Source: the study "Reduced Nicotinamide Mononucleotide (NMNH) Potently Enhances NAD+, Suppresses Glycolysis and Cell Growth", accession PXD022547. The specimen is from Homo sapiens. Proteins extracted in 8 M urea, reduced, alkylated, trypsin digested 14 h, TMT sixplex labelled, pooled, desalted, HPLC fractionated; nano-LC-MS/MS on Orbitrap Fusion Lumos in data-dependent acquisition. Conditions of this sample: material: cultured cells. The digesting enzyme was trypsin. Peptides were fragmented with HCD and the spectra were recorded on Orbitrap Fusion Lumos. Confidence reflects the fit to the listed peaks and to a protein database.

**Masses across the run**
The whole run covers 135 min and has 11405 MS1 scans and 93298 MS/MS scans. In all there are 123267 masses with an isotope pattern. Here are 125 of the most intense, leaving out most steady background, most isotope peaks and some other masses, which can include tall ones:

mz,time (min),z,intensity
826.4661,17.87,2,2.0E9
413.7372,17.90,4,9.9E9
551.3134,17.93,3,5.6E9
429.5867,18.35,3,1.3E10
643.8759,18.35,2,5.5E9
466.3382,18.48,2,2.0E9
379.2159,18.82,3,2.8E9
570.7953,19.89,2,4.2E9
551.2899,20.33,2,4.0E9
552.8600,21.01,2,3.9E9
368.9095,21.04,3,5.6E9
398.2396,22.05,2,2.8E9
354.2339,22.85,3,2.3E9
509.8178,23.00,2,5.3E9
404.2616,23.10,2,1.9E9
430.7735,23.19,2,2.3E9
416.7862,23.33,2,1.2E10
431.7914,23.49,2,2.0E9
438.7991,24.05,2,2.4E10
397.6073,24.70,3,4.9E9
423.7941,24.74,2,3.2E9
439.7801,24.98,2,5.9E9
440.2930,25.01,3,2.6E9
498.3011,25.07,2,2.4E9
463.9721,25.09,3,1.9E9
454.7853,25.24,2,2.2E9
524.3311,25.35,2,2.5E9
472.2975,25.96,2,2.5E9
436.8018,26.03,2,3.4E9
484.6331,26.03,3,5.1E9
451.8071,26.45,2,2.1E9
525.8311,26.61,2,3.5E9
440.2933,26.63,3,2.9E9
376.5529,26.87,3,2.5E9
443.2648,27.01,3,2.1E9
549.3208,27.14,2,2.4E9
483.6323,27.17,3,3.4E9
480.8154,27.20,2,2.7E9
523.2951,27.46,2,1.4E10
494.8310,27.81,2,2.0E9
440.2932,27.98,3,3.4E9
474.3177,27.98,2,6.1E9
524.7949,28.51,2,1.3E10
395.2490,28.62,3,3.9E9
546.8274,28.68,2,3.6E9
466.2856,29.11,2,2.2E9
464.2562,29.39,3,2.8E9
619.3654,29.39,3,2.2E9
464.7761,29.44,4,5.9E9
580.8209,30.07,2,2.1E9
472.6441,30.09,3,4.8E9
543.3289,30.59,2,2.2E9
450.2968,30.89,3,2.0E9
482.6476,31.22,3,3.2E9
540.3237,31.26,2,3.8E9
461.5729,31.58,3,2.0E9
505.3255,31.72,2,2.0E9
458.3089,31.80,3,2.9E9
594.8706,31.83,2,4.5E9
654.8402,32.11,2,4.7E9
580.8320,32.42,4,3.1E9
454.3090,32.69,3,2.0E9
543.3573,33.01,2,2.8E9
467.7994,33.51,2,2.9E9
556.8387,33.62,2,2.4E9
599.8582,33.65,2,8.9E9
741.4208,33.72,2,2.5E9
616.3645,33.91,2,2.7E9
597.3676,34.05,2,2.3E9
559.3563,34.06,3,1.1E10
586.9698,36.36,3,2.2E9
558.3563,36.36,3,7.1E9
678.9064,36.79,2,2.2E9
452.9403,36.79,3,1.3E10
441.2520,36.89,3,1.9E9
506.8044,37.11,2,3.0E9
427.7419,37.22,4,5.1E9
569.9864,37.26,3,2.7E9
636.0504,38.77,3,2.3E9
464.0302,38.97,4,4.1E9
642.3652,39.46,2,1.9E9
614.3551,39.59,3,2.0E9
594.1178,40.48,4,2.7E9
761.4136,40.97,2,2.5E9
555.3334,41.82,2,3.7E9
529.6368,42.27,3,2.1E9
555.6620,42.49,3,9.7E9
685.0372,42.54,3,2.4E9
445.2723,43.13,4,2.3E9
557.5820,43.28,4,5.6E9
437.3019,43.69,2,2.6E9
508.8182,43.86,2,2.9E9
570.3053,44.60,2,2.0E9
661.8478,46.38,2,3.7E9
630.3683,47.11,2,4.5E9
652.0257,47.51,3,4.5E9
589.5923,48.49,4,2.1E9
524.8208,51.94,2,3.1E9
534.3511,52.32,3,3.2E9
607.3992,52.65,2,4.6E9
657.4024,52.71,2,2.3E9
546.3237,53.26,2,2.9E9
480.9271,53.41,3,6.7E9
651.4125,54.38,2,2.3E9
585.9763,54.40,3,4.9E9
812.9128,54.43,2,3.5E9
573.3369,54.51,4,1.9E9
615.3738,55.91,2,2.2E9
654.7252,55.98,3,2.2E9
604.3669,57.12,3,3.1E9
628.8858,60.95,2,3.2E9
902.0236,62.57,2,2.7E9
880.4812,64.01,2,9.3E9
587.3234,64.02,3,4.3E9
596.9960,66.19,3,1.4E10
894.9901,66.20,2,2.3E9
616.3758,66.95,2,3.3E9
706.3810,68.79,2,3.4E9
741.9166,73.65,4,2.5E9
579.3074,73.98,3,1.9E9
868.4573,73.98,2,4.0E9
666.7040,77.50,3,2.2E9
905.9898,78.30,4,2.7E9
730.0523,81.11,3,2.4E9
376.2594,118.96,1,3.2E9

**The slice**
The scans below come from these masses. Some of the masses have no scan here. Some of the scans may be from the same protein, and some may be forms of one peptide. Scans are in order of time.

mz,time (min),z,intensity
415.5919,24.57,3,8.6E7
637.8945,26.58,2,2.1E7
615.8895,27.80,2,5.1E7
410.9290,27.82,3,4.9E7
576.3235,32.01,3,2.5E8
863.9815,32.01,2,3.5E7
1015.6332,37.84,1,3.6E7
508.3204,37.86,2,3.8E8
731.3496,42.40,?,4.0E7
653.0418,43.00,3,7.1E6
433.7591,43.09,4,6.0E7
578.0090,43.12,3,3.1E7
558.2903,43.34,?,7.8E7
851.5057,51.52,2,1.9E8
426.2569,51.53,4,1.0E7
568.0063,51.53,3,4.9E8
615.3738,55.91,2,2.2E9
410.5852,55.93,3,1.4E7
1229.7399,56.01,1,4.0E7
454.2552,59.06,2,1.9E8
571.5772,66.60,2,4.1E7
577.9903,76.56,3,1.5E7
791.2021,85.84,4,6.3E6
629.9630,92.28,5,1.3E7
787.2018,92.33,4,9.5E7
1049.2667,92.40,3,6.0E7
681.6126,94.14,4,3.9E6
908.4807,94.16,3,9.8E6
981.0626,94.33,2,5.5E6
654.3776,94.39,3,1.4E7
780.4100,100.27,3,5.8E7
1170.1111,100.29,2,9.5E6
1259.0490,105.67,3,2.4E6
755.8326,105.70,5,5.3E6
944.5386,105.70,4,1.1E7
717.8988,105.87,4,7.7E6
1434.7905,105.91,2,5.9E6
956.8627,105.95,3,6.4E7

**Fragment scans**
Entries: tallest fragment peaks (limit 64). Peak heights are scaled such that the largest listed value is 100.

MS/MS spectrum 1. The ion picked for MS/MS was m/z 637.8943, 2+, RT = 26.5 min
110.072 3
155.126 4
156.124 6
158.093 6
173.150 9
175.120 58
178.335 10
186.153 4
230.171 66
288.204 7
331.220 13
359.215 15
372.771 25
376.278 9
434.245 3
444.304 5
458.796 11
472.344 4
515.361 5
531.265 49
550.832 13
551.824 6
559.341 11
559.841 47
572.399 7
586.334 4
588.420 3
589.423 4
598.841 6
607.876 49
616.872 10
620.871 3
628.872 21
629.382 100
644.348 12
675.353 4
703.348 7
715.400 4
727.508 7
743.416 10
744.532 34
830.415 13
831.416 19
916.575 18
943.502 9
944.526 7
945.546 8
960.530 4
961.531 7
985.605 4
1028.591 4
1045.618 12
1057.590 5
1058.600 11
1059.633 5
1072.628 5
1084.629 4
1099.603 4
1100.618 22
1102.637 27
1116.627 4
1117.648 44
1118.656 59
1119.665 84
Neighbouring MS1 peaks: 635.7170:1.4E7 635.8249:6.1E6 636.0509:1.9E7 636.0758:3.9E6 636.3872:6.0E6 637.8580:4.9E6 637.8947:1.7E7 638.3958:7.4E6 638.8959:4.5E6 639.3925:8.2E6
Fragment ions:
ion	m/z
y1 +R	175.120
y4 +IVK[+229.1629]	744.532
y4^2	372.771
y6 +GD	916.575
y6^2	458.796
b1 +[+229.1629]-E	359.215
b3 +GD	531.265
b4 +I	644.348
b5 +V	743.416
y1-NH3	158.093
y4-NH3	727.508
a1	331.220
parent-NH3^2	629.382
whole tag	230.171
Proposed peptide: [+229.1629]-EGDIVK[+229.1629]R [good, 95%]

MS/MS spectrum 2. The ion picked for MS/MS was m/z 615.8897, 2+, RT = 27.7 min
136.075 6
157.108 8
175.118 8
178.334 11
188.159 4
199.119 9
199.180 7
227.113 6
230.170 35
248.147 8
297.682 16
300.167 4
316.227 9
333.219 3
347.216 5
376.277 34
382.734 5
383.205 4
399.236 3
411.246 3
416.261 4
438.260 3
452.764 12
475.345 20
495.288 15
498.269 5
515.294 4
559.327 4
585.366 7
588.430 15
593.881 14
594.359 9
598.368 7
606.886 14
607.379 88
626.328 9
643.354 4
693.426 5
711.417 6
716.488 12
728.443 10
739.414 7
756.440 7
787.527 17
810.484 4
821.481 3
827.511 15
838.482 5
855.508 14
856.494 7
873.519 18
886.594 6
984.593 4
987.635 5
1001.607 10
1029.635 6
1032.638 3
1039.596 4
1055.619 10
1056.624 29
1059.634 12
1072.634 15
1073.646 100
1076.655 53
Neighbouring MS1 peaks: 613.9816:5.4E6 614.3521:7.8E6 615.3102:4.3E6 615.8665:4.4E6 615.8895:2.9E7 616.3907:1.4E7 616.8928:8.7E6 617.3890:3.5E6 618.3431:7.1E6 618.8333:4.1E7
Fragment ions:
ion	m/z
y1 +K[+229.1629]	376.277
y2 +V	475.345
y3 +L	588.430
y4 +Q	716.488
y5 +A	787.527
y6 +V	886.594
y7 +T	987.635
b5	515.294
b6 +Q	643.354
b7 +L	756.440
b8 +V	855.508
b2-NH3	227.113
b5-NH3	498.269
b6-NH3	626.328
b7-NH3	739.414
b8-NH3	838.482
a7	728.443
a8	827.511
parent-H2O^2	606.886
parent-NH3^2	607.379
whole tag	230.170
Proposed peptide: RSTVAQLVK[+229.1629] [firm, 99%]

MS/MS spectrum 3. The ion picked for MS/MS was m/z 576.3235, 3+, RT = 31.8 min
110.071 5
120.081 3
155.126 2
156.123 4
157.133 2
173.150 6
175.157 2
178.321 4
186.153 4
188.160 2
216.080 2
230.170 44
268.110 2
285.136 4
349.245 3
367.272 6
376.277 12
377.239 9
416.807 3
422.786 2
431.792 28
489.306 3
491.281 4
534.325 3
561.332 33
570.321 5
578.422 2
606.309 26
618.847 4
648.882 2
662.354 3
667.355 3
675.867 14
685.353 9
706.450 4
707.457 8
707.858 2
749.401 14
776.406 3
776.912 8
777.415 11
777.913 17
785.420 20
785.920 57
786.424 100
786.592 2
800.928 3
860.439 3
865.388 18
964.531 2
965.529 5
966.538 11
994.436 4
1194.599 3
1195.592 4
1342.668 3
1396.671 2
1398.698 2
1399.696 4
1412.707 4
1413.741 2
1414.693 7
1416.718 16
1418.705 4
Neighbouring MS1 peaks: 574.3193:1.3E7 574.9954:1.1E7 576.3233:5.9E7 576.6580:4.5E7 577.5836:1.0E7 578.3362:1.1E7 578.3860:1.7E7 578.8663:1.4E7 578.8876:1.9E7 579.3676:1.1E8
Fragment ions:
ion	m/z
y1 +K[+229.1629]	376.277
y2^2 +K[+229.1629]	367.272
y3^2 +E	431.792
y4^2 +D	489.306
y6^2 +GS	561.332
y7^2 +D	618.847
y8^2 +N	675.867
b1 +[+229.1629]-F	377.239
b2 +N	491.281
b3 +D	606.309
b6 +GSD	865.388
b7 +E	994.436
y3-H2O^2	422.786
a1	349.245
parent-H2O^3	570.321
immonium F	120.081
whole tag	230.170
Proposed peptide: [+229.1629]-FNDGSDEK[+229.1629]K[+229.1629] [firm, 99%]

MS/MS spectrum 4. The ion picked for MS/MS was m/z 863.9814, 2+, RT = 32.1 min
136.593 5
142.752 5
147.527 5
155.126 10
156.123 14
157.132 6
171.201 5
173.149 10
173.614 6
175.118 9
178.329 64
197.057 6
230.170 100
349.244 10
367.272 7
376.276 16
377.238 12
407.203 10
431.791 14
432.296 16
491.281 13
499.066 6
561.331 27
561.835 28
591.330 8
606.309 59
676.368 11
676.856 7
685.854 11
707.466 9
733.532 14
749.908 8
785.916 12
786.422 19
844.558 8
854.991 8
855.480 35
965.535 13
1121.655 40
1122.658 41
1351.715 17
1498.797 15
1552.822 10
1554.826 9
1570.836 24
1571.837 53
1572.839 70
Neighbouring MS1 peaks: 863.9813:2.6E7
The same neutral mass as scan 3, in a different charge state and at about the same time. The peaks in common include that scan's b1, b2, b3, y1 and y6^2.
Fragment ions:
ion	m/z
y1 +K[+229.1629]	376.276
y2 +K[+229.1629]	733.532
y6	1121.655
y6^2	561.331
b1 +[+229.1629]-F	377.238
b2 +N	491.281
b3 +D	606.309
y3-H2O	844.558
a1	349.244
whole tag	230.170
y6^2 isotope	561.835
y6 isotope	1122.658
Proposed peptide: [+229.1629]-FNDGSDEK[+229.1629]K[+229.1629] [firm, 98%]

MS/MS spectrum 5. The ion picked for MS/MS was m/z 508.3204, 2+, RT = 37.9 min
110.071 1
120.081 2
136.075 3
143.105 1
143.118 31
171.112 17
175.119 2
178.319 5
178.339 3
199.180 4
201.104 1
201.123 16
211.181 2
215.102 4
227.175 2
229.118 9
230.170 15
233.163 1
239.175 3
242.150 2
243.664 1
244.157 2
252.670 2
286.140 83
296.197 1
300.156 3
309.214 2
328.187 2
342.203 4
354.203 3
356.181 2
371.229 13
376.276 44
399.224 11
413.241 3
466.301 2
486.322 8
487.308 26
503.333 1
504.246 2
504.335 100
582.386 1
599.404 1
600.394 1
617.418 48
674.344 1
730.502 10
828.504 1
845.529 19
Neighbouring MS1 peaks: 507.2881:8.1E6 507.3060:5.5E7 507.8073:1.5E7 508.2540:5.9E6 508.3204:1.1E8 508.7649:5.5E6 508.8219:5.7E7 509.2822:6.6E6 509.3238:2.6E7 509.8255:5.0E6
Fragment ions:
ion	m/z
y1 +K[+229.1629]	376.276
y2 +Q	504.335
y3 +I	617.418
y4 +L	730.502
y5 +D	845.529
b2 +AV	171.112
b3 +D	286.140
b4 +L	399.224
y2-H2O	486.322
y2-NH3	487.308
y3-H2O	599.404
y3-NH3	600.394
y5-NH3	828.504
a2	143.118
a4	371.229
int. LI-CO	199.180
int. DL-CO	201.123
int. VD	215.102
int. LI	227.175
int. DL	229.118
int. IQ	242.150
int. VDL	328.187
int. DLI	342.203
whole tag	230.170
Proposed peptide: AVDLIQK[+229.1629] [firm, 99%]

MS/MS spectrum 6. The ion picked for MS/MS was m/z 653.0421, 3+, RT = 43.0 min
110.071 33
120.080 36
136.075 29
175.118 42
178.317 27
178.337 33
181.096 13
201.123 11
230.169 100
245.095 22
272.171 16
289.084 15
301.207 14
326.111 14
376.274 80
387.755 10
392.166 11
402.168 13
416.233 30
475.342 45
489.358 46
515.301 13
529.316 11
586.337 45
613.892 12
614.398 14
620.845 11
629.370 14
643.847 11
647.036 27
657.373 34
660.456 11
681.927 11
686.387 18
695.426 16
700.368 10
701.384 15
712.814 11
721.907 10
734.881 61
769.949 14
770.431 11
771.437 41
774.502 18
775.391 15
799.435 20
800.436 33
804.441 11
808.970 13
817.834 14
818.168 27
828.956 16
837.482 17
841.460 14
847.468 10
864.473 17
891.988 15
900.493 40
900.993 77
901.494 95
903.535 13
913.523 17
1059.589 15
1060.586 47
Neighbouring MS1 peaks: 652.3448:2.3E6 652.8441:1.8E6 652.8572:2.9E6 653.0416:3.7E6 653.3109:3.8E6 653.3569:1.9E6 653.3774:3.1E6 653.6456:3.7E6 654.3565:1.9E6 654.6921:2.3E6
Fragment ions:
ion	m/z
y1 +K[+229.1629]	376.274
y2 +I	489.358
y5 +END	847.468
y10^2	686.387
y11^2 +A	721.907
y12^2 +V	771.437
y13^2 +D	828.956
b1 +[+229.1629]-A	301.207
b2 +D	416.233
b3 +V	515.301
b4 +A	586.337
b7 +PSA	841.460
b12^2	734.881
parent-H2O^3	647.036
whole tag	230.169
Proposed peptide: [+229.1629]-ADVAPSAIRENDIK[+229.1629] [firm, 99%]

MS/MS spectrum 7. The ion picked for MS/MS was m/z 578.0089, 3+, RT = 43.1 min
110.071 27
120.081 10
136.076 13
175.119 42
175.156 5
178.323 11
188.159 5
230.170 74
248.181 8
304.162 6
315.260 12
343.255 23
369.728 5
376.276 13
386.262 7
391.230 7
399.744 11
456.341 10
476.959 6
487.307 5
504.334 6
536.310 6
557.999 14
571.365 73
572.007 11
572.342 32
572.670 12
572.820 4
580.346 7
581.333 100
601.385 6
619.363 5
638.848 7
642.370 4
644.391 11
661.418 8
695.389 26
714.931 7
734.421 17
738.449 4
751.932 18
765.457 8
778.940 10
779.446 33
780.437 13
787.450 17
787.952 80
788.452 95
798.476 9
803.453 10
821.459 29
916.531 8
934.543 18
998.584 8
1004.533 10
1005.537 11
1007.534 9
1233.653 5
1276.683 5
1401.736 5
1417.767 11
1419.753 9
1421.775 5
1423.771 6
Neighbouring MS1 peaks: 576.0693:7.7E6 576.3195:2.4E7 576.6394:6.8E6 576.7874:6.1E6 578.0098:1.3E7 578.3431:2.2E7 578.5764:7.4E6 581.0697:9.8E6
Fragment ions:
ion	m/z
y1 +R	175.119
y2 +E	304.162
y3 +K[+229.1629]	661.418
y4 +H	798.476
y4^2	399.744
y6 +SL	998.584
y7^2 +Y	581.333
y8 +D	1276.683
y8^2	638.848
y9^2 +L	695.389
b1 +[+229.1629]-L	343.255
b2 +L	456.341
b3 +D	571.365
b4 +Y	734.421
b5 +S	821.459
b6 +L	934.543
b7^2 +H	536.310
b8^2 +K[+229.1629]	714.931
b9^2 +E	779.446
y3-NH3	644.391
y4-NH3^2	391.230
y7-NH3^2	572.820
b5-H2O	803.453
b6-H2O	916.531
a1	315.260
parent-H2O^3	572.007
parent-NH3^3	572.342
int. K[+229.1629]E	487.307
immonium H	110.071
immonium Y	136.076
whole tag	230.170
Proposed peptide: [+229.1629]-LLDYSLHK[+229.1629]ER [firm, 99%]

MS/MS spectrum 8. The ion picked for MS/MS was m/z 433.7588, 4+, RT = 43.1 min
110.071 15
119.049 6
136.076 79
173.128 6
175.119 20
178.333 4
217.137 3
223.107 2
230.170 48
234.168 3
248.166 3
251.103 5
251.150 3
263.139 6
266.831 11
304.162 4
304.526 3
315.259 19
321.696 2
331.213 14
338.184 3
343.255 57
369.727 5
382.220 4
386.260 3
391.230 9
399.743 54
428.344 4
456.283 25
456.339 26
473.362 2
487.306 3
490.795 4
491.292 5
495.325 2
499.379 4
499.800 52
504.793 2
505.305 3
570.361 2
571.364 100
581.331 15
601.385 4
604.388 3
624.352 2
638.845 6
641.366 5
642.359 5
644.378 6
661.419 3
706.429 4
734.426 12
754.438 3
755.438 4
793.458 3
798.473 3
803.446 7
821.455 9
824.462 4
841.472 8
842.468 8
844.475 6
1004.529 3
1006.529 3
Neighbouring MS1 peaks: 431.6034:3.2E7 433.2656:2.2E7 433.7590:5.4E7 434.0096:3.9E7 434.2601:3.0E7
The same neutral mass as scan 7, in a different charge state and at about the same time. The peaks in common include scan 7's b5, y1, y2, y3, y4, y4^2, y7^2 and y8^2.
Fragment ions:
ion	m/z
y1 +R	175.119
y2 +E	304.162
y3 +K[+229.1629]	661.419
y3^2	331.213
y4 +H	798.473
y4^2	399.743
y4^3	266.831
y5^2 +L	456.283
y5^3	304.526
y6^2 +S	499.800
y7^2 +Y	581.331
y8^2 +D	638.845
b1 +[+229.1629]-L	343.255
b2 +L	456.339
b3 +D	571.364
b4 +Y	734.426
b5 +S	821.455
y4-NH3^2	391.230
y6-H2O^2	490.795
y6-NH3^2	491.292
b5-H2O	803.446
a1	315.259
a2	428.344
a4	706.429
int. YS-CO	223.107
int. YS	251.103
int. LH	251.150
int. SLH	338.184
int. K[+229.1629]E	487.306
int. HK[+229.1629]	495.325
immonium H	110.071
immonium Y	136.076
whole tag	230.170
Proposed peptide: [+229.1629]-LLDYSLHK[+229.1629]ER [firm, 99%]

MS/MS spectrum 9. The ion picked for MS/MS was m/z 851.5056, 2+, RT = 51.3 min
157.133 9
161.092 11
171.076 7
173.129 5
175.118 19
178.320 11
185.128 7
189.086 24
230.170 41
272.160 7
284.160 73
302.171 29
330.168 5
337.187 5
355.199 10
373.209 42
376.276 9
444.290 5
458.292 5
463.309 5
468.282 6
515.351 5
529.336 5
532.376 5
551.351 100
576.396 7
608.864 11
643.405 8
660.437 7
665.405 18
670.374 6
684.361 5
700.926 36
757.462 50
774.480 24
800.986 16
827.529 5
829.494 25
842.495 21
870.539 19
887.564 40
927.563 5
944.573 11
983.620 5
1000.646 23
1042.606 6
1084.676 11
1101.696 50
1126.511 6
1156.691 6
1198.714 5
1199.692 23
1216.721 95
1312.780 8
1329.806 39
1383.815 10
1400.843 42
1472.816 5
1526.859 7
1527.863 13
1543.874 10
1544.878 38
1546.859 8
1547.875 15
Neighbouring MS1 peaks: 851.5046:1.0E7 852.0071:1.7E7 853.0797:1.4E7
Fragment ions:
ion	m/z
y1 +R	175.118
y2 +K[+229.1629]	532.376
y3 +Q	660.437
y4 +N	774.480
y5 +I	887.564
y6 +I	1000.646
y7 +T	1101.696
y7^2	551.351
y8 +D	1216.721
y8^2	608.864
y9 +I	1329.806
y9^2	665.405
y10 +A	1400.843
y10^2	700.926
y11^2 +I	757.462
y12^2 +S	800.986
b2 +TS	189.086
b3 +I	302.171
b4 +A	373.209
y2-NH3	515.351
y3-NH3	643.405
y5-NH3	870.539
y6-NH3	983.620
y7-NH3	1084.676
y8-H2O	1198.714
y8-NH3	1199.692
y9-NH3	1312.780
y10-NH3	1383.815
b2-H2O	171.076
b3-H2O	284.160
b4-H2O	355.199
b5-H2O	468.282
b7-H2O	684.361
a2	161.092
parent-H2O^2	842.495
int. IA-CO	157.133
int. IA	185.128
int. SIA	272.160
int. IDT	330.168
whole tag	230.170
Proposed peptide: TSIAIDTIINQK[+229.1629]R [firm, 99%]

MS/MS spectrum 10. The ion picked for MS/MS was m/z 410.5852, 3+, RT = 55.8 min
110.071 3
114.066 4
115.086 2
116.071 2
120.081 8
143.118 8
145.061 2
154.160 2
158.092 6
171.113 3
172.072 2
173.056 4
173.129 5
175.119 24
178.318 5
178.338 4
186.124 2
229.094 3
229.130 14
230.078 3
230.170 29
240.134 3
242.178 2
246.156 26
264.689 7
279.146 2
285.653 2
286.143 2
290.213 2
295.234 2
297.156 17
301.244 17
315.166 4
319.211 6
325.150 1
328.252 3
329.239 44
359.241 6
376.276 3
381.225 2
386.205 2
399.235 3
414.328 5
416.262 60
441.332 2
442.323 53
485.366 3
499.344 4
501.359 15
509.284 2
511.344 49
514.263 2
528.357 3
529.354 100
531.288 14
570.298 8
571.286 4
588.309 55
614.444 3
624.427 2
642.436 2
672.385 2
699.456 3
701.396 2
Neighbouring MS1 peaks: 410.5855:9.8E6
Fragment ions:
ion	m/z
y1 +R	175.119
y2 +A	246.156
y3 +I	359.241
y4 +G	416.262
y5 +D	531.288
y6 +G	588.309
y7 +I	701.396
b1 +[+229.1629]-V	329.239
b2 +L	442.323
b3 +S	529.354
b4 +I	642.436
b5 +G	699.456
y1-NH3	158.092
y2-NH3	229.130
y4-NH3	399.235
y5-NH3	514.263
y6-H2O	570.298
y6-NH3	571.286
y6-H2O^2	285.653
y6-NH3^2	286.143
y8-NH3^2	386.205
b3-H2O	511.344
b4-H2O	624.427
a1	301.244
a2	414.328
a3	501.359
a4	614.444
int. IG-CO	143.118
int. GD-CO	145.061
int. IG	171.113
int. GD	173.056
int. GDG	230.078
whole tag	230.170
Proposed peptide: [+229.1629]-VLSIGDGIAR [firm, 99%]

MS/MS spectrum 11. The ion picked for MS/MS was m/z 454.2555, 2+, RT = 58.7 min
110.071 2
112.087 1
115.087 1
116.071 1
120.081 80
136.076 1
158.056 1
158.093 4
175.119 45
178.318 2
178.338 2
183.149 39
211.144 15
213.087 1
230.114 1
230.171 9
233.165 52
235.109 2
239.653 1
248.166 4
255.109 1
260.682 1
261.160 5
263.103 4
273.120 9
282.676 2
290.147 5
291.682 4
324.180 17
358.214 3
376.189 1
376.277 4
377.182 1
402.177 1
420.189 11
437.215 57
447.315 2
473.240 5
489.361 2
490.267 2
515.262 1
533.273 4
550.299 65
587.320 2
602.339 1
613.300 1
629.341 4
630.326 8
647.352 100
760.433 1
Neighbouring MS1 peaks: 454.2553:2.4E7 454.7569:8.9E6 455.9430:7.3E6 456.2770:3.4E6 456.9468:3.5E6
Fragment ions: nothing assigned
Proposed peptide: no reliable match

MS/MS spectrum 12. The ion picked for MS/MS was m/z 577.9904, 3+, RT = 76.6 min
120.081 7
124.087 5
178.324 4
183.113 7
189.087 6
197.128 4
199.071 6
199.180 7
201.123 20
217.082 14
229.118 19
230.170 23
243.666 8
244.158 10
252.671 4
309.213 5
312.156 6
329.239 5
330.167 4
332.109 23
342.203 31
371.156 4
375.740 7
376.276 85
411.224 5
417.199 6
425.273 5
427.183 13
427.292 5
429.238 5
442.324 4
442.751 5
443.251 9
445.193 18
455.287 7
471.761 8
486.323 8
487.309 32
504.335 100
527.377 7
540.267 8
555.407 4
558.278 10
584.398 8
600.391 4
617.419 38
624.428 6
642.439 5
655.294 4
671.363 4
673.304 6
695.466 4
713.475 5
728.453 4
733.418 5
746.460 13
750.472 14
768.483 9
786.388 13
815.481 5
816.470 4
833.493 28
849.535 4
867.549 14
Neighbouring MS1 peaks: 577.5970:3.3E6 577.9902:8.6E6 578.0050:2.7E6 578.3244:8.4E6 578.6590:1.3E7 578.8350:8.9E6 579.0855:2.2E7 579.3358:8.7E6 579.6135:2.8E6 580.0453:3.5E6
Fragment ions:
ion	m/z
y1 +K[+229.1629]	376.276
y2 +Q	504.335
y2^2	252.671
y3 +L	617.419
y3^2	309.213
y4 +E	746.460
y5 +S	833.493
b2 +LD	229.118
b3 +I	342.203
b4 +I	455.287
b6 +SE	671.363
b7 +D	786.388
y2-H2O	486.323
y2-NH3	487.309
y2-NH3^2	244.158
y3-NH3	600.391
y4-H2O	728.453
y5-H2O	815.481
y5-NH3	816.470
a2	201.123
a4	427.292
int. SE-CO	189.087
int. SE-H2O	199.071
int. SE	217.082
int. ISE-H2O	312.156
int. ISE	330.167
int. SED	332.109
int. DIIS	429.238
int. IISE	443.251
int. ISED	445.193
whole tag	230.170
Proposed peptide: LDIISEDISELQK[+229.1629] [firm, 99%]

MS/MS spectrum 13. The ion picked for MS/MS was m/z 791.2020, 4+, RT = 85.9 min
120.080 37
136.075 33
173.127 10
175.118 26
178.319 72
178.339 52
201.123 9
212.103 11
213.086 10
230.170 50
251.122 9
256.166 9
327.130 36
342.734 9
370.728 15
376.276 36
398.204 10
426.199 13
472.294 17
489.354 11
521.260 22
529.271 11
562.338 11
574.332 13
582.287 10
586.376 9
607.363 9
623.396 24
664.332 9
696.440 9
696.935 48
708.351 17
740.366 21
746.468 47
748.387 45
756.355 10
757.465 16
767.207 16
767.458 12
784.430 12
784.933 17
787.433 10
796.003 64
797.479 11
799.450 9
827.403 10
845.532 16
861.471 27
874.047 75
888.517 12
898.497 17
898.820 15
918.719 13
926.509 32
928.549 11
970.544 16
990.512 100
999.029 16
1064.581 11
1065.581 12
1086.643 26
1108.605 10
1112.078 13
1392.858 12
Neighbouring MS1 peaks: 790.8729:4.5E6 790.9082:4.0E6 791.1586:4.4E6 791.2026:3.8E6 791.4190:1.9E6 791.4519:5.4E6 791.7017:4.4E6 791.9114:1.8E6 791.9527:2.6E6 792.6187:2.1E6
Fragment ions:
ion	m/z
y1 +K[+229.1629]	376.276
y2 +I	489.354
y7^2	623.396
y8 +F	1392.858
y8^2	696.935
y9^2 +V	746.468
y10^2 +V	796.003
y11^2 +V	845.532
y12^2 +G	874.047
y16^2	1086.643
b3 +[+229.1629]-GM[+15.9949]S	521.260
b5 +LN	748.387
b6 +L	861.471
b7 +E	990.512
y6-NH3^2	586.376
b7-CH4SO	926.509
int. SL-CO	173.127
int. SL	201.123
int. PD	213.086
int. VGV	256.166
int. PDN	327.130
int. PDNV	426.199
int. PDNVGV	582.287
immonium F	120.080
whole tag	230.170
Proposed peptide: [+229.1629]-GM[+15.9949]SLNLEPDNVGVVVFGNDK[+229.1629]LIK[+229.1629] [firm, 99%]

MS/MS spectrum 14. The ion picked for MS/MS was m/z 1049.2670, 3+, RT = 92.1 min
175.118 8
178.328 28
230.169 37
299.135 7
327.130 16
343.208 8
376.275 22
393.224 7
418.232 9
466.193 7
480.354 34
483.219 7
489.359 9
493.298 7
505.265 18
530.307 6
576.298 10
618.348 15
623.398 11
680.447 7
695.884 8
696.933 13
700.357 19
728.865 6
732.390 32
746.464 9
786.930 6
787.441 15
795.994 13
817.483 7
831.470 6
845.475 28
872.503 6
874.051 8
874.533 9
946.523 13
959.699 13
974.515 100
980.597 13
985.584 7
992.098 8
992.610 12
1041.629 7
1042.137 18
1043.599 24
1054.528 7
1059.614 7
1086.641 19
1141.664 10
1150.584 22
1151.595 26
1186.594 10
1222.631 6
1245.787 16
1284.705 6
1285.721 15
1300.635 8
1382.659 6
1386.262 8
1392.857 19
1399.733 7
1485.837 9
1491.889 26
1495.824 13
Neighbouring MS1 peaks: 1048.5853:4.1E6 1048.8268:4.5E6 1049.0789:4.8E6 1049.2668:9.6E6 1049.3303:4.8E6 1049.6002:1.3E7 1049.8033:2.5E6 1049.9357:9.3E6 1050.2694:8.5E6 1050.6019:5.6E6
Against scan 13, this peptide measures about 16.00 Da lighter. Recurring here: that scan's y2, y7^2, y8, y8^2, y9^2, y10^2, y12^2 and y16^2. Shifted by that mass: that scan's b3 to 505.265, b5 to 732.390, b6 to 845.475, b7 to 974.515.
Fragment ions:
ion	m/z
y1 +K[+229.1629]	376.275
y2 +I	489.359
y4 +K[+229.1629]L	959.699
y4^2	480.354
y7 +GND	1245.787
y7^2	623.398
y8 +F	1392.857
y8^2	696.933
y9^2 +V	746.464
y10^2 +V	795.994
y12^2 +GV	874.051
y14^2 +NV	980.597
y16^2 +PD	1086.641
b2 +[+229.1629]-GM	418.232
b3 +S	505.265
b4 +L	618.348
b5 +N	732.390
b6 +L	845.475
b7 +E	974.515
b9 +PD	1186.594
b10 +N	1300.635
a6	817.483
a7	946.523
parent-NH3^3	1043.599
int. PDN	327.130
int. PDNVG	483.219
whole tag	230.169
Proposed peptide: [+229.1629]-GMSLNLEPDNVGVVVFGNDK[+229.1629]LIK[+229.1629] [firm, 99%]

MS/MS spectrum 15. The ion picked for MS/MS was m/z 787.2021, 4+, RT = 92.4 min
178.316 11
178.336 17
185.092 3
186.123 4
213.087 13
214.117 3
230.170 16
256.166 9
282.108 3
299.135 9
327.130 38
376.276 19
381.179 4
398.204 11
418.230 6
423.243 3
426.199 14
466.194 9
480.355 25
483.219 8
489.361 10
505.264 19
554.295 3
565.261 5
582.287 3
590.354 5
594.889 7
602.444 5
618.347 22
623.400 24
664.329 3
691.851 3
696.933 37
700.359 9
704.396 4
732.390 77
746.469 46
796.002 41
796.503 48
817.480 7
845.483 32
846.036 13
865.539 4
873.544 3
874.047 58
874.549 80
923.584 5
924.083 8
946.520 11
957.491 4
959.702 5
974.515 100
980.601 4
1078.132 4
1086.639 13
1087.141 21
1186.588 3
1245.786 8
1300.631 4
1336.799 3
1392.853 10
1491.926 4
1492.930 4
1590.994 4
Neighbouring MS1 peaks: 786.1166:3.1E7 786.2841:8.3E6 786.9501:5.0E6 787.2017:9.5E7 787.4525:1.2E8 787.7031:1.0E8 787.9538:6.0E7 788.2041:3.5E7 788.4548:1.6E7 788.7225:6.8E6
The same neutral mass as scan 14, at another charge and at about the same time. The peaks in common include that scan's y7^2, y8, y8^2, y9^2, y10^2, y12^2, y14^2 and y16^2.
Fragment ions:
ion	m/z
y1 +K[+229.1629]	376.276
y2 +I	489.361
y3 +L	602.444
y4 +K[+229.1629]	959.702
y4^2	480.355
y6^2 +ND	594.889
y7 +G	1245.786
y7^2	623.400
y8 +F	1392.853
y8^2	696.933
y9 +V	1491.926
y9^2	746.469
y10 +V	1590.994
y10^2	796.002
y12^2 +GV	874.047
y13^2 +V	923.584
y14^2 +N	980.601
y16^2 +PD	1086.639
b2 +[+229.1629]-GM	418.230
b3 +S	505.264
b4 +L	618.347
b5 +N	732.390
b6 +L	845.483
b7 +E	974.515
b9 +PD	1186.588
b10 +N	1300.631
y12-NH3^2	865.539
y16-NH3^2	1078.132
b7-NH3	957.491
a4	590.354
a5	704.396
a6	817.480
a7	946.520
int. PD-CO	185.092
int. NV-CO	186.123
int. PD	213.087
int. NV	214.117
int. VGV	256.166
int. PDN	327.130
int. PDNV	426.199
int. PDNVG	483.219
int. PDNVGV	582.287
whole tag	230.170
y10^2 isotope	796.503
y12^2 isotope	874.549
y13^2 isotope	924.083
y16^2 isotope	1087.141
y9 isotope	1492.930
Proposed peptide: [+229.1629]-GMSLNLEPDNVGVVVFGNDK[+229.1629]LIK[+229.1629] [firm, 99%]

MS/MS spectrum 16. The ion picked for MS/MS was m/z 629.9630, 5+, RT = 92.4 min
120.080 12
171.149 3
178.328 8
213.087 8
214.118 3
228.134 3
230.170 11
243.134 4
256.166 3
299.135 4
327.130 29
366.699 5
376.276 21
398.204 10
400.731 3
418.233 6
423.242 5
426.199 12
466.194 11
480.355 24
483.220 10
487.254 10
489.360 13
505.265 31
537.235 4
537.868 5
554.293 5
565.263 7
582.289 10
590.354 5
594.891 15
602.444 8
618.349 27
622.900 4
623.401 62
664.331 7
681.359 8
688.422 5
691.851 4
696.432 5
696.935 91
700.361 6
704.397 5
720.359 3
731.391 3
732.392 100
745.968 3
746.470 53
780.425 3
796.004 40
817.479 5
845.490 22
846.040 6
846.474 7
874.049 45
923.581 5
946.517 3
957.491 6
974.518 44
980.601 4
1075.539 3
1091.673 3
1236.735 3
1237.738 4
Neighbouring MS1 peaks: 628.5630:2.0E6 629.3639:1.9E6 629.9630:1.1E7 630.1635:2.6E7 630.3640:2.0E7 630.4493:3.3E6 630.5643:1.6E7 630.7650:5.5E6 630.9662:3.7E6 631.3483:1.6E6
Same neutral mass as scan 14, at another charge and at about the same time. Recurring here: scan 14's y2, y4^2, y7^2, y8^2, y9^2, y10^2, y12^2 and y14^2.
Fragment ions:
ion	m/z
y1 +K[+229.1629]	376.276
y2 +I	489.360
y3 +L	602.444
y4^2 +K[+229.1629]	480.355
y5^2 +D	537.868
y6^2 +N	594.891
y7^2 +G	623.401
y8^2 +F	696.935
y9^2 +V	746.470
y10^2 +V	796.004
y12^2 +GV	874.049
y13^2 +V	923.581
y14^2 +N	980.601
b2 +[+229.1629]-GM	418.233
b3 +S	505.265
b4 +L	618.349
b5 +N	732.392
b7 +LE	974.518
y8-NH3^2	688.422
b3-H2O	487.254
b7-NH3	957.491
a4	590.354
a5	704.397
a7	946.517
int. PD	213.087
int. NV	214.118
int. LN	228.134
int. LE	243.134
int. VGV	256.166
int. PDN	327.130
int. PDNV	426.199
int. PDNVG	483.220
int. PDNVGV	582.289
immonium F	120.080
whole tag	230.170
Proposed peptide: [+229.1629]-GMSLNLEPDNVGVVVFGNDK[+229.1629]LIK[+229.1629] [firm, 99%]

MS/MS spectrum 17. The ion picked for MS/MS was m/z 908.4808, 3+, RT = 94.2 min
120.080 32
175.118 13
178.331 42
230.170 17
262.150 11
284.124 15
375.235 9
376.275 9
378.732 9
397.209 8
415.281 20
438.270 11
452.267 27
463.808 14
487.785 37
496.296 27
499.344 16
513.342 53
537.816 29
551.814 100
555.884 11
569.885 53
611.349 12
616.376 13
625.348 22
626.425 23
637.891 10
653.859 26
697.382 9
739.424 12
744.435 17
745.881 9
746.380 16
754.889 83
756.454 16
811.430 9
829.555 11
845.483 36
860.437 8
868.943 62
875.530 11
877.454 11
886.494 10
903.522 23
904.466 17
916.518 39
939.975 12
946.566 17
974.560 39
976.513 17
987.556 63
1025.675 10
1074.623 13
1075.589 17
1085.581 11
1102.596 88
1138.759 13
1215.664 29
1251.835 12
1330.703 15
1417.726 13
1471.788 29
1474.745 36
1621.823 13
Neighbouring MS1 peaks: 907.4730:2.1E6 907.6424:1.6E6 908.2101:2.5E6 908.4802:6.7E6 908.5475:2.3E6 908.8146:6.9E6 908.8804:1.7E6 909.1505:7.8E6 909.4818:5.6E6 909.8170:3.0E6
Fragment ions:
ion	m/z
y1 +R	175.118
y2 +S	262.150
y3 +L	375.235
y5 +QL	616.376
y6 +Q	744.435
y7 +T	845.483
y8 +A	916.518
y9 +A	987.556
y10 +D	1102.596
y11 +L	1215.664
y12 +D	1330.703
y13 +S	1417.726
y14 +G	1474.745
b5	756.454
b5^2	378.732
b6 +F	903.522
b6^2	452.267
b7 +A	974.560
b7^2	487.785
b8^2 +Q	551.814
b9^2 +F	625.348
b10^2 +G	653.859
b11^2 +S	697.382
b12^2 +D	754.889
b13^2 +L	811.430
b14^2 +D	868.943
b15^2 +A	904.466
b16^2 +A	939.975
b5-NH3	739.424
b6-NH3	886.494
b8-NH3	1085.581
b12-H2O^2	745.881
b12-NH3^2	746.380
b14-NH3^2	860.437
a6	875.530
a7	946.566
immonium F	120.080
whole tag	230.170
Proposed peptide: [+229.1629]-REVAAFAQFGSDLDAATQQLLSR [firm, 99%]

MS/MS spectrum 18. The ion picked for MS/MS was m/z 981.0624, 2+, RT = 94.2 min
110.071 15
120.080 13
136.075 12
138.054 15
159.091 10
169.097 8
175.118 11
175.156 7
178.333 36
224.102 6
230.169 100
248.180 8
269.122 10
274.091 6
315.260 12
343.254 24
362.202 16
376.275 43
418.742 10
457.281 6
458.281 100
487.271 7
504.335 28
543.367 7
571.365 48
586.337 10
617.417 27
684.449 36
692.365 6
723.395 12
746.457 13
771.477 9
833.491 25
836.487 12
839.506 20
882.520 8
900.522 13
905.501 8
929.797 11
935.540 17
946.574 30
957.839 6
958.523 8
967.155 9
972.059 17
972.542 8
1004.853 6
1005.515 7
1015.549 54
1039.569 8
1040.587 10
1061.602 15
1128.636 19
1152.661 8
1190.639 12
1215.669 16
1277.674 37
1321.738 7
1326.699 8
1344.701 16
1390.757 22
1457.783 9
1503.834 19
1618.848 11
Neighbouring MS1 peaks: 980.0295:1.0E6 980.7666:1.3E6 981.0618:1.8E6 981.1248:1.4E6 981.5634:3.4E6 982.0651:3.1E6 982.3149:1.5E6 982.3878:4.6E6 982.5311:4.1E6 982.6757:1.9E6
Compared with scan 12, the neutral mass is about 229.16 Da heavier. The peaks in common include that scan's y1, y2, y3, y4 and y5. Moved by the same mass: that scan's b2 to 458.281, b3 to 571.365, b4 to 684.449, b6 to 900.522, b7 to 1015.549.
Fragment ions:
ion	m/z
y1 +K[+229.1629]	376.275
y2 +Q	504.335
y3 +L	617.417
y4 +E	746.457
y5 +S	833.491
y6 +I	946.574
y7 +D	1061.602
y8 +E	1190.639
y9 +S	1277.674
y10 +I	1390.757
y11 +I	1503.834
b1 +[+229.1629]-L	343.254
b2 +D	458.281
b3 +I	571.365
b4 +I	684.449
b5 +S	771.477
b6 +E	900.522
b7 +D	1015.549
b8 +I	1128.636
b9 +S	1215.669
b10 +E	1344.701
b11 +L	1457.783
b6-H2O	882.520
b10-H2O	1326.699
a1	315.260
a3	543.367
parent-H2O^2	972.059
parent-NH3^2	972.542
whole tag	230.169
Proposed peptide: [+229.1629]-LDIISEDISELQK[+229.1629] [firm, 99%]

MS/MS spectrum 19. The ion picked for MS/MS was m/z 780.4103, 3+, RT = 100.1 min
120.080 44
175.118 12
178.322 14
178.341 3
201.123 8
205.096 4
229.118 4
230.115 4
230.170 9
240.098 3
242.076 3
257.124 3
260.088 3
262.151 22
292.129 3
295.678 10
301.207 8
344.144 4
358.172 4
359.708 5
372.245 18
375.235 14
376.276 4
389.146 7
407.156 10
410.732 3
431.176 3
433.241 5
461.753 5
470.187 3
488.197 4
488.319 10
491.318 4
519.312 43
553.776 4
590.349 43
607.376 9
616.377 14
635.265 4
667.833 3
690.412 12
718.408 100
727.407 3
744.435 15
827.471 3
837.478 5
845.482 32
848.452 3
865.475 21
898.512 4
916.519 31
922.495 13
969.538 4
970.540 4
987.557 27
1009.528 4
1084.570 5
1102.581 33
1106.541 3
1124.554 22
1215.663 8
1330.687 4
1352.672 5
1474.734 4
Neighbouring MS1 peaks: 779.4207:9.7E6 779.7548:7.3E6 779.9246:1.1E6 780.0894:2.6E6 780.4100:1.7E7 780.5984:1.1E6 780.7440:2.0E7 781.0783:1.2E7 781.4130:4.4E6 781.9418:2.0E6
Compared with scan 17, the neutral mass is about 384.21 Da lighter. Shared peaks include that scan's y6, y7, y8, y9, y10, y11, y12 and y14. Shifted by that mass: scan 17's b5 to 372.245 (b2 here), b6 to 519.312 (b3 here), b7 to 590.349 (b4 here).
Fragment ions:
ion	m/z
y1 +R	175.118
y2 +S	262.151
y3 +L	375.235
y4 +L	488.319
y5 +Q	616.377
y6 +Q	744.435
y7 +T	845.482
y8 +A	916.519
y9 +A	987.557
y10 +D	1102.581
y11 +L	1215.663
y12 +D	1330.687
y14 +GS	1474.734
b1 +[+229.1629]-A	301.207
b2 +A	372.245
b3 +F	519.312
b4 +A	590.349
b5 +Q	718.408
b6 +F	865.475
b7 +G	922.495
b8 +S	1009.528
b9 +D	1124.554
b11 +LD	1352.672
y6-NH3	727.407
y7-H2O	827.471
y8-H2O	898.512
y9-H2O	969.538
y10-H2O	1084.570
b6-NH3	848.452
b9-H2O	1106.541
a3	491.318
a5	690.412
a6	837.478
int. LS	201.123
int. FG	205.096
int. DL	229.118
int. TQ	230.115
int. GSD-H2O	242.076
int. QQ	257.124
int. GSD	260.088
int. FGS	292.129
int. DLD	344.144
int. TQQ	358.172
int. FGSD	407.156
int. SDLD	431.176
immonium F	120.080
whole tag	230.170
y9-H2O isotope	970.540
Proposed peptide: [+229.1629]-AAFAQFGSDLDAATQQLLSR [firm, 99%]

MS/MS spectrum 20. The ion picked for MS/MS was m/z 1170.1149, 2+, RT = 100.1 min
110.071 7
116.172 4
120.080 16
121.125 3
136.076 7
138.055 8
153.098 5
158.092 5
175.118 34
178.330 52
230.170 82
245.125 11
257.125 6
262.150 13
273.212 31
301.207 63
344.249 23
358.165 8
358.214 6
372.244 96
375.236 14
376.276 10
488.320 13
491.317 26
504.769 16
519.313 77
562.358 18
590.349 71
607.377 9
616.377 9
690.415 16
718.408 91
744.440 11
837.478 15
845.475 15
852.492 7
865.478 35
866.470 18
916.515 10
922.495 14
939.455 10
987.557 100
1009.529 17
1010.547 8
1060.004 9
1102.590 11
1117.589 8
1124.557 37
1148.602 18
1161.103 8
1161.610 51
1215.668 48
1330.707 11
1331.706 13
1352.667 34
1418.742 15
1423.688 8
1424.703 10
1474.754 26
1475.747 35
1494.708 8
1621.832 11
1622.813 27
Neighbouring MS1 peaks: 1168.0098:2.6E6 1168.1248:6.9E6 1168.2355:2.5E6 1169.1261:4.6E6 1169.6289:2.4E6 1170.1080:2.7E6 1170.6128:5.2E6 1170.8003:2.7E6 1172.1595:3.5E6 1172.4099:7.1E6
The same neutral mass as scan 19, in a different charge state and at about the same time. Shared peaks include scan 19's y6, y7, y8, y9, y10, y11, y12 and y14.
Fragment ions:
ion	m/z
y1 +R	175.118
y2 +S	262.150
y3 +L	375.236
y4 +L	488.320
y5 +Q	616.377
y6 +Q	744.440
y7 +T	845.475
y8 +A	916.515
y9 +A	987.557
y10 +D	1102.590
y11 +L	1215.668
y12 +D	1330.707
y14 +GS	1474.754
y15 +F	1621.832
b1 +[+229.1629]-A	301.207
b2 +A	372.244
b3 +F	519.313
b4 +A	590.349
b5 +Q	718.408
b6 +F	865.478
b7 +G	922.495
b8 +S	1009.529
b9 +D	1124.557
b11 +LD	1352.667
b12 +A	1423.688
y1-NH3	158.092
y2-NH3	245.125
y3-NH3	358.214
a1	273.212
a2	344.249
a3	491.317
a4	562.358
a5	690.415
a6	837.478
parent-H2O^2	1161.103
parent-NH3^2	1161.610
int. QQ	257.125
immonium F	120.080
whole tag	230.170
y12 isotope	1331.706
b12 isotope	1424.703
y14 isotope	1475.747
Proposed peptide: [+229.1629]-AAFAQFGSDLDAATQQLLSR [firm, 99%]

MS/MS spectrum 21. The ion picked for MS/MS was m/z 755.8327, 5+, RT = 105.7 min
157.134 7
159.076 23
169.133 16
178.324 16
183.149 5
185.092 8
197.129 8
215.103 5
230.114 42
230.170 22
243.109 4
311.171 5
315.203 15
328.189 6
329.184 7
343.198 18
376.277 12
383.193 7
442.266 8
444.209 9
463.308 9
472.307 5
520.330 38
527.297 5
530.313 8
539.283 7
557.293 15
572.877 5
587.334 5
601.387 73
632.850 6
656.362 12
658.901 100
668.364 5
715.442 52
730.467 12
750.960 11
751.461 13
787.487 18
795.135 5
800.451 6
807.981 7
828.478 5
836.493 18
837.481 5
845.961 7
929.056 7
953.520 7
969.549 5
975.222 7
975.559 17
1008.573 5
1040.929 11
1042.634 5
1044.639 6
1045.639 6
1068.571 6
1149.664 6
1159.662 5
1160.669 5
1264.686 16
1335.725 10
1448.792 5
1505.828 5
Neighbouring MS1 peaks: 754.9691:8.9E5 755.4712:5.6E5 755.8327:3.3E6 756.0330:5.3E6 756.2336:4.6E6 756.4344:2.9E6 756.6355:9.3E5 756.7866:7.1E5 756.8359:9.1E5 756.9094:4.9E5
Fragment ions:
ion	m/z
y1 +K[+229.1629]	376.277
y2 +S	463.308
y3 +G	520.330
y5 +PI	730.467
y6 +G	787.487
y7^2 +K[+229.1629]	572.877
y8^2 +G	601.387
y9^2 +D	658.901
y10^2 +I	715.442
y11^2 +A	750.960
y12^2 +N	807.981
y13^2 +G	836.493
y25^3	975.222
b2 +TG	159.076
b3 +A	230.114
b4 +I	343.198
b5 +V	442.266
b6 +D	557.293
b7 +V	656.362
b6-H2O	539.283
a4	315.203
int. VP-CO	169.133
int. VP	197.129
int. VD	215.103
int. GNA	243.109
int. IVD	328.189
int. PVGE	383.193
int. GK[+229.1629]G	472.307
int. DGK[+229.1629]	530.313
int. DGK[+229.1629]G	587.334
whole tag	230.170
y11^2 isotope	751.461
y25^3 isotope	975.559
Proposed peptide: TGAIVDVPVGEELLGRVVDALGNAIDGK[+229.1629]GPIGSK[+229.1629] [firm, 99%]

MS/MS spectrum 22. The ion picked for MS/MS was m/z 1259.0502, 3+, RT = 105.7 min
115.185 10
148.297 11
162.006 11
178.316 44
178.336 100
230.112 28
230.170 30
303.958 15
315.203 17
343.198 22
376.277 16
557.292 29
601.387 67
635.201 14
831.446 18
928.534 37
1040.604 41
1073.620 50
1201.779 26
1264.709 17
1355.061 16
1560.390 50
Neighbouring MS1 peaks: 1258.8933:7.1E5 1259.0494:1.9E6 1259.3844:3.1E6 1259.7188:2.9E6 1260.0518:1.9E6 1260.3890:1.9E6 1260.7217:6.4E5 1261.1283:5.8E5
Same neutral mass as scan 21, in a different charge state and at about the same time. Shared peaks include that scan's b3, b4, b6, y1 and y8^2.
Fragment ions:
ion	m/z
y1 +K[+229.1629]	376.277
y8	1201.779
y8^2	601.387
y27^2	1560.390
b3 +TGA	230.112
b4 +I	343.198
b6 +VD	557.292
a4	315.203
whole tag	230.170
Proposed peptide: TGAIVDVPVGEELLGRVVDALGNAIDGK[+229.1629]GPIGSK[+229.1629] [tentative, 60%]

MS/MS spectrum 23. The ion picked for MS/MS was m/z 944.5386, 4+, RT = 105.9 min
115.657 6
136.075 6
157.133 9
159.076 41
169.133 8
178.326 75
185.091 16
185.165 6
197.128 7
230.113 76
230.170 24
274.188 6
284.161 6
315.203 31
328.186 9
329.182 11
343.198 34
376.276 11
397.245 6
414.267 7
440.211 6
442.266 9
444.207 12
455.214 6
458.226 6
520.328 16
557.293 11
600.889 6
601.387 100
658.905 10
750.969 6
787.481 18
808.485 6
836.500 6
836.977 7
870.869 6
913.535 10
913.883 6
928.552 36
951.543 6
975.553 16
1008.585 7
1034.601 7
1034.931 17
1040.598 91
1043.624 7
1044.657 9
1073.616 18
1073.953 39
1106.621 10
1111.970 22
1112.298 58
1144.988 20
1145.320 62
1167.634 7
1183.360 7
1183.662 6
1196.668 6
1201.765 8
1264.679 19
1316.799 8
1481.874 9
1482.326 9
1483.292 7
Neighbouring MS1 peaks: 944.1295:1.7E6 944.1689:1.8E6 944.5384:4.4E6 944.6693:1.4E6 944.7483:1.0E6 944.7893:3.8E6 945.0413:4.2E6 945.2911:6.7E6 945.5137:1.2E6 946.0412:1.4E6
The same neutral mass as scan 21, in a different charge state and at about the same time. The peaks in common include scan 21's b6, y1, y3, y6, y8^2, y9^2, y11^2 and y13^2.
Fragment ions:
ion	m/z
y1 +K[+229.1629]	376.276
y3 +GS	520.328
y6 +GPI	787.481
y8 +GK[+229.1629]	1201.765
y8^2	601.387
y9 +D	1316.799
y9^2	658.905
y11^2 +AI	750.969
y13^2 +GN	836.500
y15^2 +AL	928.552
y27^3	1040.598
y28^3 +V	1073.616
y29^3 +D	1111.970
y30^3 +V	1144.988
b2 +TG	159.076
b3 +A	230.113
b4 +I	343.198
b5 +V	442.266
b6 +D	557.293
a4	315.203
int. VP-CO	169.133
int. VP	197.128
int. IVD	328.186
whole tag	230.170
y28^3 isotope	1073.953
y29^3 isotope	1112.298
y30^3 isotope	1145.320
Proposed peptide: TGAIVDVPVGEELLGRVVDALGNAIDGK[+229.1629]GPIGSK[+229.1629] [good, 90%]

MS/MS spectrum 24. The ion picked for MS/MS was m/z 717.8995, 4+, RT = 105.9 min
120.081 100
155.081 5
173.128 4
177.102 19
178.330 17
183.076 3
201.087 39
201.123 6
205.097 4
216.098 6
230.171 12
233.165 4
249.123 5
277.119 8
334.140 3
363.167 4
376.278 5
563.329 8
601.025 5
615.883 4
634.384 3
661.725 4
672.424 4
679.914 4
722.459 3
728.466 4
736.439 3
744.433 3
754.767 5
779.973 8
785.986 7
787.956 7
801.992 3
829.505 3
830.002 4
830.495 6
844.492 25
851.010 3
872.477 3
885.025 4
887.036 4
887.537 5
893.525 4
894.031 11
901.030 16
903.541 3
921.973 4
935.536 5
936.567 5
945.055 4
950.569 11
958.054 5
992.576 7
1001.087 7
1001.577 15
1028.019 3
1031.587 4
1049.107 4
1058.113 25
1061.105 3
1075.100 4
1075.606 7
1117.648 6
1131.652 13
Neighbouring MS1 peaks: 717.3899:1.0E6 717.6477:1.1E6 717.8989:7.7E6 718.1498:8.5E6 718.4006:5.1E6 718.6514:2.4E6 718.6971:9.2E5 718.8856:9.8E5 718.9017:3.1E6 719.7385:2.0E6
Fragment ions:
ion	m/z
b2 +IS	201.123
b10^2	779.973
b11^2 +E	844.492
b11^3	563.329
b12^2 +I	901.030
b12^3	601.025
b13^2 +V	950.569
b14^2 +T	1001.087
b15^2 +N	1058.113
b16^2 +F	1131.652
b16^3	754.767
y2-H2O	201.087
b14-NH3^2	992.576
b15-H2O^2	1049.107
a2	173.128
int. GF-CO	177.102
int. GF	205.097
int. QS	216.098
int. FE-CO	249.123
int. FE	277.119
int. GFE	334.140
int. TNF	363.167
immonium F	120.081
whole tag	230.171
Proposed peptide: ISEQSDAK[+229.1629]LK[+229.1629]EIVTNFLAGFEA [fair, 70%]

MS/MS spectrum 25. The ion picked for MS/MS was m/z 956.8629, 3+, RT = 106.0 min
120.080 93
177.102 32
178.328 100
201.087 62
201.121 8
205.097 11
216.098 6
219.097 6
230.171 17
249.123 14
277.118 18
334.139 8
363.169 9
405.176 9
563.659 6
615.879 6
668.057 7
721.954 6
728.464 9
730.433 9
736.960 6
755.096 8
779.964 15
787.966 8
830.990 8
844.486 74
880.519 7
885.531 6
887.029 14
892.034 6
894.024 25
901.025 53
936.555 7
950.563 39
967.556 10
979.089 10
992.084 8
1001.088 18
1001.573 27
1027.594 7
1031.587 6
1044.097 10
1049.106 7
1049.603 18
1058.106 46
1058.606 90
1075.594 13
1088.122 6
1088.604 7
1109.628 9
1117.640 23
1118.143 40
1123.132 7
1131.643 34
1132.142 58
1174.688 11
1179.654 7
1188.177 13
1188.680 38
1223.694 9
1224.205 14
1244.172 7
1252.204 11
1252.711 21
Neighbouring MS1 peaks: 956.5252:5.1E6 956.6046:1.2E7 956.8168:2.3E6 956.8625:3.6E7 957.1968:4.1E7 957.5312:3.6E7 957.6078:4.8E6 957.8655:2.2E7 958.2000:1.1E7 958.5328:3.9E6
Fragment ions:
ion	m/z
y2 +EA	219.097
b2 +IS	201.121
b10^2	779.964
b11^2 +E	844.486
b12^2 +I	901.025
b13^2 +V	950.563
b14^2 +T	1001.088
b15^2 +N	1058.106
b16^2 +F	1131.643
b17^2 +L	1188.177
b18^2 +A	1223.694
b19^2 +G	1252.204
y2-H2O	201.087
y4-H2O	405.176
b12-H2O^2	892.034
b14-H2O^2	992.084
b15-H2O^2	1049.106
b15-NH3^2	1049.603
b16-NH3^2	1123.132
b17-NH3^2	1179.654
int. GF-CO	177.102
int. GF	205.097
int. QS	216.098
int. FE-CO	249.123
int. FE	277.118
int. GFE	334.139
int. TNF	363.169
immonium F	120.080
whole tag	230.171
b15^2 isotope	1058.606
b16^2 isotope	1132.142
b18^2 isotope	1224.205
b19^2 isotope	1252.711
Proposed peptide: ISEQSDAK[+229.1629]LK[+229.1629]EIVTNFLAGFEA [firm, 99%]

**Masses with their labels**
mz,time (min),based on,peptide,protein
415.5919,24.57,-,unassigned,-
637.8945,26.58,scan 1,[+229.1629]-EGDIVK[+229.1629]R,ATP5F1A
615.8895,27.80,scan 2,RSTVAQLVK[+229.1629],ATP5F1A
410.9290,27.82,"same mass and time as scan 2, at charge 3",RSTVAQLVK[+229.1629],ATP5F1A
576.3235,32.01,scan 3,[+229.1629]-FNDGSDEK[+229.1629]K[+229.1629],ATP5F1A
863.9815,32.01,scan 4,[+229.1629]-FNDGSDEK[+229.1629]K[+229.1629],ATP5F1A
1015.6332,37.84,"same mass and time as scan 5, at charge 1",AVDLIQK[+229.1629],FEN1 (or a close relative)
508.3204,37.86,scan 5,AVDLIQK[+229.1629],FEN1 (or a close relative)
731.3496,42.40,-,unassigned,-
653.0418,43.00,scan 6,[+229.1629]-ADVAPSAIRENDIK[+229.1629],FEN1
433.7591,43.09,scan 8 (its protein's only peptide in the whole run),[+229.1629]-LLDYSLHK[+229.1629]ER,CNPY3 (rests on one peptide)
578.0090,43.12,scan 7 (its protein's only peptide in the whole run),[+229.1629]-LLDYSLHK[+229.1629]ER,CNPY3 (rests on one peptide)
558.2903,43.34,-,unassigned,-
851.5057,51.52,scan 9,TSIAIDTIINQK[+229.1629]R,ATP5F1A
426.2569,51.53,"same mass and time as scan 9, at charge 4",TSIAIDTIINQK[+229.1629]R,ATP5F1A
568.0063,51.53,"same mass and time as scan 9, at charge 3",TSIAIDTIINQK[+229.1629]R,ATP5F1A
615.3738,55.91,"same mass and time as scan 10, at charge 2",[+229.1629]-VLSIGDGIAR,ATP5F1A
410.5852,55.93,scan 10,[+229.1629]-VLSIGDGIAR,ATP5F1A
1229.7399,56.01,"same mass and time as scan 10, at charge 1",[+229.1629]-VLSIGDGIAR,ATP5F1A
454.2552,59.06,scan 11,unassigned,-
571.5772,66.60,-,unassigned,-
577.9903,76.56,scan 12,LDIISEDISELQK[+229.1629],NUP54
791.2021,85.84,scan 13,[+229.1629]-GM[+15.9949]SLNLEPDNVGVVVFGNDK[+229.1629]LIK[+229.1629],ATP5F1A
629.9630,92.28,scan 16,[+229.1629]-GMSLNLEPDNVGVVVFGNDK[+229.1629]LIK[+229.1629],ATP5F1A
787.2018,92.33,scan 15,[+229.1629]-GMSLNLEPDNVGVVVFGNDK[+229.1629]LIK[+229.1629],ATP5F1A
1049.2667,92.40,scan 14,[+229.1629]-GMSLNLEPDNVGVVVFGNDK[+229.1629]LIK[+229.1629],ATP5F1A
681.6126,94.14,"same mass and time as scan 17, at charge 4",[+229.1629]-REVAAFAQFGSDLDAATQQLLSR,ATP5F1A
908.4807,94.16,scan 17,[+229.1629]-REVAAFAQFGSDLDAATQQLLSR,ATP5F1A
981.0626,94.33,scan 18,[+229.1629]-LDIISEDISELQK[+229.1629],NUP54
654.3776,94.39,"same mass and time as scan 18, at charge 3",[+229.1629]-LDIISEDISELQK[+229.1629],NUP54
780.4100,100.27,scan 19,[+229.1629]-AAFAQFGSDLDAATQQLLSR,ATP5F1A
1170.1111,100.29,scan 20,[+229.1629]-AAFAQFGSDLDAATQQLLSR,ATP5F1A
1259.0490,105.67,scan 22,TGAIVDVPVGEELLGRVVDALGNAIDGK[+229.1629]GPIGSK[+229.1629] (uncertain),"ATP5F1A, if the peptide is right"
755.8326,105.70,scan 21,TGAIVDVPVGEELLGRVVDALGNAIDGK[+229.1629]GPIGSK[+229.1629],ATP5F1A
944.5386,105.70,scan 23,TGAIVDVPVGEELLGRVVDALGNAIDGK[+229.1629]GPIGSK[+229.1629],ATP5F1A
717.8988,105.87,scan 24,ISEQSDAK[+229.1629]LK[+229.1629]EIVTNFLAGFEA (uncertain),"ATP5F1A, if the peptide is right"
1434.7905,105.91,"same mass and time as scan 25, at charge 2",ISEQSDAK[+229.1629]LK[+229.1629]EIVTNFLAGFEA,ATP5F1A
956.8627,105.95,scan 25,ISEQSDAK[+229.1629]LK[+229.1629]EIVTNFLAGFEA,ATP5F1A

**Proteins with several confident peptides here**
- Scans 1, 2, 3, 4, 9, 10, 13, 14, 15, 16, 17, 19, 20, 21, 23 and 25: 10 peptides of ATP synthase F(1) complex subunit alpha, mitochondrial (ATP5F1A, P25705). These scans cover residues 74-83, 104-167, 219-240, 253-261, 441-463 and 532-553 of its 553 residues. Scans 22 and 24 may belong here too.
- Scans 5 and 6: 2 peptides of Flap endonuclease 1 (FEN1, P39748). These scans cover residues 11-24 and 246-252 of its 380 residues. 1 of the peptides could also come from a close relative.